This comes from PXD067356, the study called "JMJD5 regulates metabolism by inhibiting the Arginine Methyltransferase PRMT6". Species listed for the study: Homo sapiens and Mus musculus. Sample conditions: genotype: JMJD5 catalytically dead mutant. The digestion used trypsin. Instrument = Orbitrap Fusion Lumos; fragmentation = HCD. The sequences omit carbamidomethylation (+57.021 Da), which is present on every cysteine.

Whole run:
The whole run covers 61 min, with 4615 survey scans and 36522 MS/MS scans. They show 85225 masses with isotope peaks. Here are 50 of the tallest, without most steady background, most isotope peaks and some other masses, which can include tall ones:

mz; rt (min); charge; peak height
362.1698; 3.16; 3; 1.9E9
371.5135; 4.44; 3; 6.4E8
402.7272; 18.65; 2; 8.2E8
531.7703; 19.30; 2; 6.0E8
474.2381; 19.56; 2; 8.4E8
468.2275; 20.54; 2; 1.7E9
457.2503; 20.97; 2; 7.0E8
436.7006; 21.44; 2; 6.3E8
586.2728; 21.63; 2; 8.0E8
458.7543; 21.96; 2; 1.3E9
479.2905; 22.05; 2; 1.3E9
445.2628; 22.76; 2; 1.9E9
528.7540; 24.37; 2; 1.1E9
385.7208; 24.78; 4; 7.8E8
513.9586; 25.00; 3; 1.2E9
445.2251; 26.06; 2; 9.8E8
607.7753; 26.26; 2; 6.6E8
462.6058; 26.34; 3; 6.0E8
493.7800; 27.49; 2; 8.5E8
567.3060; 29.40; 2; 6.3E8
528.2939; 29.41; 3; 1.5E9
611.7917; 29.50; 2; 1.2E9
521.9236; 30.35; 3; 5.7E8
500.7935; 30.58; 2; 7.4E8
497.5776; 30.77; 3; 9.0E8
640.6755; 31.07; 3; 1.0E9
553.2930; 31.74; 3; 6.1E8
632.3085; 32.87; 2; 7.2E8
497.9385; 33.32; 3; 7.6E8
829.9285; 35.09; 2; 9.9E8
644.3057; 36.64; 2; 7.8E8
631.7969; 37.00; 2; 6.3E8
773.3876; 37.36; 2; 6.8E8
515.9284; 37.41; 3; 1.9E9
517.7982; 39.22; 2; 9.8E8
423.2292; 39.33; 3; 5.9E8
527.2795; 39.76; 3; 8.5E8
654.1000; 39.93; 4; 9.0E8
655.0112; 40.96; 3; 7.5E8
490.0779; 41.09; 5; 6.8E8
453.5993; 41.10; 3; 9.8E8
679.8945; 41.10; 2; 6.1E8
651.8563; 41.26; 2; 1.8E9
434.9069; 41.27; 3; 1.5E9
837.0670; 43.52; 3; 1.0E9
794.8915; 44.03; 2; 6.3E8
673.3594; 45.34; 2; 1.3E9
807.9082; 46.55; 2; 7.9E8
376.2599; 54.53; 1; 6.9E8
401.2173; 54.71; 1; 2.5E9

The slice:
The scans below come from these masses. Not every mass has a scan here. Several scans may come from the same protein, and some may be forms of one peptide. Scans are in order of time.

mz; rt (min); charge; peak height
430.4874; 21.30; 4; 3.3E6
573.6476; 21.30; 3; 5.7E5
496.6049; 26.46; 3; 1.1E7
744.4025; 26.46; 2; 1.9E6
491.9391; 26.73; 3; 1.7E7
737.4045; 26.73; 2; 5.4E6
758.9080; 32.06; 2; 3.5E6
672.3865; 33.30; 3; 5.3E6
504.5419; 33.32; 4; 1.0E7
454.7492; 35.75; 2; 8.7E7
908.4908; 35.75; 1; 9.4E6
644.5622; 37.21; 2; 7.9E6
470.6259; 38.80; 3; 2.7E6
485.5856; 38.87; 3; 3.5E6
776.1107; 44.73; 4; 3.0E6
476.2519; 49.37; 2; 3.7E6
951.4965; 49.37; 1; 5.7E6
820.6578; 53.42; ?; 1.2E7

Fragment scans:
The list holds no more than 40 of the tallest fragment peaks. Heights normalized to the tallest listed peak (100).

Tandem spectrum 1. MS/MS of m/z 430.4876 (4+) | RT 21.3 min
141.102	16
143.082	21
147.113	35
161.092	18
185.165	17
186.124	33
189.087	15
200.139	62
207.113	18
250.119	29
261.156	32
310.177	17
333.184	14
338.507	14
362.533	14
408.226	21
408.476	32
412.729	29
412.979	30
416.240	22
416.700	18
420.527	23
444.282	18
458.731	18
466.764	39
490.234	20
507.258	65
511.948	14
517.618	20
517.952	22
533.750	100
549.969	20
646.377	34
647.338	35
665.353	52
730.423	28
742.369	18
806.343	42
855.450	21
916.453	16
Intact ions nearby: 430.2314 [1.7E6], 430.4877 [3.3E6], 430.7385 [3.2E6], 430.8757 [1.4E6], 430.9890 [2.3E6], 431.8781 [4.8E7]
Call: APSRNGMVLKPHFHK - strong
What each peak is: 147.113 -> y1 +K | 665.353 -> y5 | 333.184 -> y5^2 | 517.618 -> y13^3 | 549.969 -> y14^3 +P | 412.729 -> y14^4 | 141.102 -> a2 | 412.979 -> y14^4 13C | 517.952 -> y13^3 13C

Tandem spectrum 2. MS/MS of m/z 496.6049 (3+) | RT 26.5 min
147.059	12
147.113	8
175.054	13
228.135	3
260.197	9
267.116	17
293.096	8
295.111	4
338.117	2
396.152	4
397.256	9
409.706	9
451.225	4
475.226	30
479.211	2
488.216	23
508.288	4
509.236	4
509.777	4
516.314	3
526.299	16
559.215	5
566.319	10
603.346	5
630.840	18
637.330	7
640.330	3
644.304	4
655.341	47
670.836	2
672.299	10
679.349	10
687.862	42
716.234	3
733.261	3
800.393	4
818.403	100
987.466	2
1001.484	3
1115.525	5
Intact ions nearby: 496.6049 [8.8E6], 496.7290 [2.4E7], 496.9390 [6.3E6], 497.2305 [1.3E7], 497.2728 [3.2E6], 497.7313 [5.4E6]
Call: INEIRQMSGAQIK - very strong
What each peak is: 147.113 -> y1 +K | 260.197 -> y2 +I | 516.314 -> y5 +GAQ | 603.346 -> y6 +S | 509.777 -> y9^2 +RQM | 566.319 -> y10^2 +I | 630.840 -> y11^2 +E | 687.862 -> y12^2 +N | 228.135 -> b2 +IN | 679.349 -> y12-NH3^2

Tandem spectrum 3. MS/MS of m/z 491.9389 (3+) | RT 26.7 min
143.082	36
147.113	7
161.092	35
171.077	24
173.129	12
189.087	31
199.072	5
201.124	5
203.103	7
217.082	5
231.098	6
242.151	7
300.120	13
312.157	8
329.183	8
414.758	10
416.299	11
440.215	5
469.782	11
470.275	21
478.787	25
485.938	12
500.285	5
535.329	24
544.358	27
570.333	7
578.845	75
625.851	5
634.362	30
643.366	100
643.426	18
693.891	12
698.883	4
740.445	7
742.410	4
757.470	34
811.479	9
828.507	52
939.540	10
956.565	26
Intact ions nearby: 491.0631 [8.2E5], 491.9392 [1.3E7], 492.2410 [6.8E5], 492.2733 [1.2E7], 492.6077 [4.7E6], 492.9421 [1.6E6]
Call: STESLQANVQRLK - very strong
What each peak is: 147.113 -> y1 +K | 416.299 -> y3 +RL | 544.358 -> y4 +Q | 643.426 -> y5 +V | 757.470 -> y6 +N | 828.507 -> y7 +A | 414.758 -> y7^2 | 956.565 -> y8 +Q | 478.787 -> y8^2 | 535.329 -> y9^2 +L | 578.845 -> y10^2 +S | 643.366 -> y11^2 +E | 693.891 -> y12^2 +T | 189.087 -> b2 +ST | 740.445 -> y6-NH3 | 811.479 -> y7-NH3 | 939.540 -> y8-NH3 | 470.275 -> y8-NH3^2 | 570.333 -> y10-NH3^2 | 634.362 -> y11-H2O^2 | 171.077 -> b2-H2O | 300.120 -> b3-H2O | 161.092 -> a2 | 485.938 -> prec-H2O^3 | 173.129 -> int. SL-CO | 199.072 -> int. ES-H2O | 201.124 -> int. SL | 203.103 -> int. TE-CO | 217.082 -> int. ES | 231.098 -> int. TE | 242.151 -> int. LQ | 329.183 -> int. SLQ

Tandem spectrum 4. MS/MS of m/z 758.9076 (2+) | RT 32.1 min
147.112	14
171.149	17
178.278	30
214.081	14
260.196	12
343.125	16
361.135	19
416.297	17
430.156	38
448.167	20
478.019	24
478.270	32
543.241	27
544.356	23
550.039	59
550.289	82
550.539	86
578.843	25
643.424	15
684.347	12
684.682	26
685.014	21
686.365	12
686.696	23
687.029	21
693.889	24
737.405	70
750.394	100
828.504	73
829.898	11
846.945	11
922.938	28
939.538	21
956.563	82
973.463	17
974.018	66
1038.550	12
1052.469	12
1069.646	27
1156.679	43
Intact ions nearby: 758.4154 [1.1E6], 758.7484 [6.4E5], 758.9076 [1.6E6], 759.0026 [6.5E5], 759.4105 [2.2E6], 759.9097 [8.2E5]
Against scan 3, the neutral mass is about 43.01 Da heavier. Recurring here: scan 3's y1, y3, y4, y5, y7, y8, y10^2 and y12^2.
Call: (+43.01)-STESLQANVQRLK - strong
What each peak is: 147.112 -> y1 +K | 260.196 -> y2 +L | 416.297 -> y3 +R | 544.356 -> y4 +Q | 643.424 -> y5 +V | 828.504 -> y7 +AN | 956.563 -> y8 +Q | 1069.646 -> y9 +L | 1156.679 -> y10 +S | 578.843 -> y10^2 | 693.889 -> y12^2 +TE | 361.135 -> b3 +(+43.01)-STE | 448.167 -> b4 +S | 973.463 -> b9 | 939.538 -> y8-NH3 | 214.081 -> b2-H2O | 343.125 -> b3-H2O | 430.156 -> b4-H2O | 543.241 -> b5-H2O | 750.394 -> prec-NH3^2

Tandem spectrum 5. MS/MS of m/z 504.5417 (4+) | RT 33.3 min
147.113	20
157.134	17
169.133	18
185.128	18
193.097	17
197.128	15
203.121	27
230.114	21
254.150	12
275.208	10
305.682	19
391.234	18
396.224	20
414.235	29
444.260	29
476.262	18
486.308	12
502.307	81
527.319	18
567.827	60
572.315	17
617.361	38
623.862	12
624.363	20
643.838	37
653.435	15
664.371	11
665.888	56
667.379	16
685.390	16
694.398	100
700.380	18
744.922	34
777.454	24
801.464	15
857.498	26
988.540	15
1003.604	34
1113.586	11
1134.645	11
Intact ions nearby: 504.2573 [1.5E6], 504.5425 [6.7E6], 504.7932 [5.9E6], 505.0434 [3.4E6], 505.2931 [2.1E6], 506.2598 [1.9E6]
Call: LATQLTGPVMPVRNVYKK - very strong
What each peak is: 147.113 -> y1 +K | 275.208 -> y2 +K | 1003.604 -> y8 | 502.307 -> y8^2 | 1134.645 -> y9 +M | 567.827 -> y9^2 | 617.361 -> y10^2 +V | 665.888 -> y11^2 +P | 444.260 -> y11^3 | 694.398 -> y12^2 +G | 744.922 -> y13^2 +T | 801.464 -> y14^2 +L | 185.128 -> b2 +LA | 414.235 -> b4 +TQ | 527.319 -> b5 +L | 685.390 -> b7 +TG | 396.224 -> b4-H2O | 667.379 -> b7-H2O | 157.134 -> a2 | 169.133 -> int. PV-CO | 197.128 -> int. PV | 230.114 -> int. TQ | 254.150 -> int. GPV | 391.234 -> int. VYK

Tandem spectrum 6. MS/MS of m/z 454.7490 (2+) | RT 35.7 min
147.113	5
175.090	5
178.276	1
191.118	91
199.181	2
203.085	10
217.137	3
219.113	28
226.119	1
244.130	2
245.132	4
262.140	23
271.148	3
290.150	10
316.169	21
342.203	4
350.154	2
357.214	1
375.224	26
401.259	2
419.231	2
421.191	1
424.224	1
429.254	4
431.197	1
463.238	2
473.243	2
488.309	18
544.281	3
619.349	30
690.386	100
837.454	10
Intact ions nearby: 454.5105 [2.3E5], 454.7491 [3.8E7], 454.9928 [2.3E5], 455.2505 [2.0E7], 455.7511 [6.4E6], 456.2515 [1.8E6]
Call: AFAMIIDK - very strong
What each peak is: 147.113 -> y1 +K | 262.140 -> y2 +D | 375.224 -> y3 +I | 488.309 -> y4 +I | 619.349 -> y5 +M | 690.386 -> y6 +A | 837.454 -> y7 +F | 419.231 -> y7^2 | 219.113 -> b2 +AF | 290.150 -> b3 +A | 421.191 -> b4 +M | 244.130 -> y2-H2O | 357.214 -> y3-H2O | 191.118 -> a2 | 175.090 -> int. AM-CO | 203.085 -> int. AM | 217.137 -> int. MI-CO | 245.132 -> int. MI | 316.169 -> int. AMI | 342.203 -> int. IID | 350.154 -> int. FAM | 429.254 -> int. AMII | 463.238 -> int. FAMI | 473.243 -> int. MIID

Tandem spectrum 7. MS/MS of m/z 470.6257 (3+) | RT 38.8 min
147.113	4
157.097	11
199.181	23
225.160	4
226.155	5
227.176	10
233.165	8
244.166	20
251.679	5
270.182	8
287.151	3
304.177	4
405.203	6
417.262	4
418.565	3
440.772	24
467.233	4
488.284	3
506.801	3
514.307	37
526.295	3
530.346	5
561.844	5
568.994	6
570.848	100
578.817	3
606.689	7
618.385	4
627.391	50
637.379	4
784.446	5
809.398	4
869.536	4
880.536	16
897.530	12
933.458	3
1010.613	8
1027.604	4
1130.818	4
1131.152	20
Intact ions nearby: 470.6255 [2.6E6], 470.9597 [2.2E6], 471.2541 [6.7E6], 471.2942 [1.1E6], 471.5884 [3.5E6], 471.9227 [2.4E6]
Call: (+43.01)-LILFPRKPSAPK - strong
What each peak is: 147.113 -> y1 +K | 244.166 -> y2 +P | 880.536 -> y8 | 440.772 -> y8^2 | 1027.604 -> y9 +F | 514.307 -> y9^2 | 570.848 -> y10^2 +L | 157.097 -> b1 +(+43.01)-L | 270.182 -> b2 +I | 627.391 -> b5 +LFP | 226.155 -> y2-H2O | 561.844 -> y10-H2O^2 | 618.385 -> y11-H2O^2 | 199.181 -> int. IL-CO | 227.176 -> int. IL | 637.379 -> int. PRKPSA

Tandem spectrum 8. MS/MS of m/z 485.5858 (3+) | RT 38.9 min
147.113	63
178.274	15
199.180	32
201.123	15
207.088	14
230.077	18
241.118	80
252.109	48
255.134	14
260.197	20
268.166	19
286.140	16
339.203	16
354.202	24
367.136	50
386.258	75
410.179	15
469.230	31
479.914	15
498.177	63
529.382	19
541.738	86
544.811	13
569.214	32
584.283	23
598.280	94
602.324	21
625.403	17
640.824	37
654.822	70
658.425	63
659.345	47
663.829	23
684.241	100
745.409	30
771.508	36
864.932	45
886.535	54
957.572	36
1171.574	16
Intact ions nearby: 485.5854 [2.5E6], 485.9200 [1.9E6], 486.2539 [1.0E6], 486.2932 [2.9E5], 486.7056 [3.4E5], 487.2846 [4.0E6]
Call: HNDMADLERLLK - very strong
What each peak is: 147.113 -> y1 +K | 260.197 -> y2 +L | 529.382 -> y4 +RL | 658.425 -> y5 +E | 771.508 -> y6 +L | 386.258 -> y6^2 | 886.535 -> y7 +D | 957.572 -> y8 +A | 544.811 -> y9^2 +M | 602.324 -> y10^2 +D | 659.345 -> y11^2 +N | 252.109 -> b2 +HN | 367.136 -> b3 +D | 498.177 -> b4 +M | 569.214 -> b5 +A | 684.241 -> b6 +D | 541.738 -> b9^2 +LER | 598.280 -> b10^2 +L | 654.822 -> b11^2 +L | 479.914 -> prec-NH3^3 | 230.077 -> int. ND

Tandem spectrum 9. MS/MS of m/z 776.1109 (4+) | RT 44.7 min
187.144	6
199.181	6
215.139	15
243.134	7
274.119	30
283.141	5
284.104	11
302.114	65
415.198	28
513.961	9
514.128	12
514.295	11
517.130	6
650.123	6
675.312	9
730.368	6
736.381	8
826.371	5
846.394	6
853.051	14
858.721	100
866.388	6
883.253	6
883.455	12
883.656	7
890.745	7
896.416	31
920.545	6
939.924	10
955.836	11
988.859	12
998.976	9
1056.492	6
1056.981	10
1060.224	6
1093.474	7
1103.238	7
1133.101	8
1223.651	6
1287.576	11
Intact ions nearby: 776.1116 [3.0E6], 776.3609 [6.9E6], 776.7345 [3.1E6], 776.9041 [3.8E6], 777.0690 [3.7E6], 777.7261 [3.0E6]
Call: DWILPSDYDHAEAEARHLVYESDQNK - strong
What each peak is: 730.368 -> y12^2 | 998.976 -> y17^2 | 1056.492 -> y18^2 +D | 826.371 -> y21^3 +SDY | 1287.576 -> y22^2 +P | 858.721 -> y22^3 | 896.416 -> y23^3 +L | 302.114 -> b2 +DW | 415.198 -> b3 +I | 284.104 -> b2-H2O | 274.119 -> a2

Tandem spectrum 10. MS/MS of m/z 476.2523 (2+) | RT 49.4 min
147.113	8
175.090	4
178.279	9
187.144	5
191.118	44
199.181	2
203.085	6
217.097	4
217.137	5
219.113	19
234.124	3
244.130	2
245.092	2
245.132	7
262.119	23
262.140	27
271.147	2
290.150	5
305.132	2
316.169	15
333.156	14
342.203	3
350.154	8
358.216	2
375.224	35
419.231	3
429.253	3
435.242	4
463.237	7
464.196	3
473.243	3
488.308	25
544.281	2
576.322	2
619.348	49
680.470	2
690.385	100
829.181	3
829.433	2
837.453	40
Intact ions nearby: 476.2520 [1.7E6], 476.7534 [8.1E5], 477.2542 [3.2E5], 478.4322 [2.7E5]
Against scan 6, this peptide measures about 43.01 Da heavier. Recurring here: that scan's y1, y2, y3, y4, y5, y6, y7 and y7^2. Moved by the same mass: that scan's b2 to 262.119, b3 to 333.156, b4 to 464.196.
Call: (+43.01)-AFAMIIDK - strong
What each peak is: 147.113 -> y1 +K | 262.140 -> y2 +D | 375.224 -> y3 +I | 488.308 -> y4 +I | 619.348 -> y5 +M | 690.385 -> y6 +A | 837.453 -> y7 +F | 419.231 -> y7^2 | 262.119 -> b2 +(+43.01)-AF | 333.156 -> b3 +A | 464.196 -> b4 +M | 244.130 -> y2-H2O | 234.124 -> a2 | 175.090 -> int. AM-CO | 191.118 -> int. FA-CO | 203.085 -> int. AM | 217.137 -> int. MI-CO | 219.113 -> int. FA | 245.132 -> int. MI | 316.169 -> int. AMI | 342.203 -> int. IID | 350.154 -> int. FAM | 358.216 -> int. MII | 429.253 -> int. AMII | 463.237 -> int. FAMI | 473.243 -> int. MIID

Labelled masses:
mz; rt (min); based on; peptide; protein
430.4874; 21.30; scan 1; APSRNGMVLKPHFHK; RPL13
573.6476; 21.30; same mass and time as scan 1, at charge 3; APSRNGMVLKPHFHK; RPL13
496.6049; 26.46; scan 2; INEIRQMSGAQIK; PCBP1 (or a close relative)
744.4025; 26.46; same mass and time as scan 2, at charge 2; INEIRQMSGAQIK; PCBP1 (or a close relative)
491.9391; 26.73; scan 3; STESLQANVQRLK; RPL13
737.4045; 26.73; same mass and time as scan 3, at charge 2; STESLQANVQRLK; RPL13
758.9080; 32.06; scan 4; (+43.01)-STESLQANVQRLK; RPL13
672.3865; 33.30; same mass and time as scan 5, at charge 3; LATQLTGPVMPVRNVYKK; RPL13
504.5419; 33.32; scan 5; LATQLTGPVMPVRNVYKK; RPL13
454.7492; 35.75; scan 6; AFAMIIDK; PCBP1 (or a close relative)
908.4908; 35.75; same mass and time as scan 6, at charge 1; AFAMIIDK; PCBP1 (or a close relative)
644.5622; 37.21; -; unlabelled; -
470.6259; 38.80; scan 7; (+43.01)-LILFPRKPSAPK; RPL13
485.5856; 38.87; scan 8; HNDMADLERLLK; SPTLC1
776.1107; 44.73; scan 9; DWILPSDYDHAEAEARHLVYESDQNK; CALU
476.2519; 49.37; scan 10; (+43.01)-AFAMIIDK; PCBP1 (or a close relative)
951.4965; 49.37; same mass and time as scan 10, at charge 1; (+43.01)-AFAMIIDK; PCBP1 (or a close relative)
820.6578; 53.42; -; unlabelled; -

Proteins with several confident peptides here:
- Scans 1, 3, 4, 5 and 7: 4 peptides of Large ribosomal subunit protein eL13 (RPL13, P26373). These scans cover residues 2-16, 106-118, 124-135 and 146-163 of its 211 residues.
- Scans 2, 6 and 10: 2 peptides of Poly(rC)-binding protein 1 (PCBP1, Q15365). These scans cover residues 71-78 and 302-314 of its 356 residues. Each could also come from a close relative.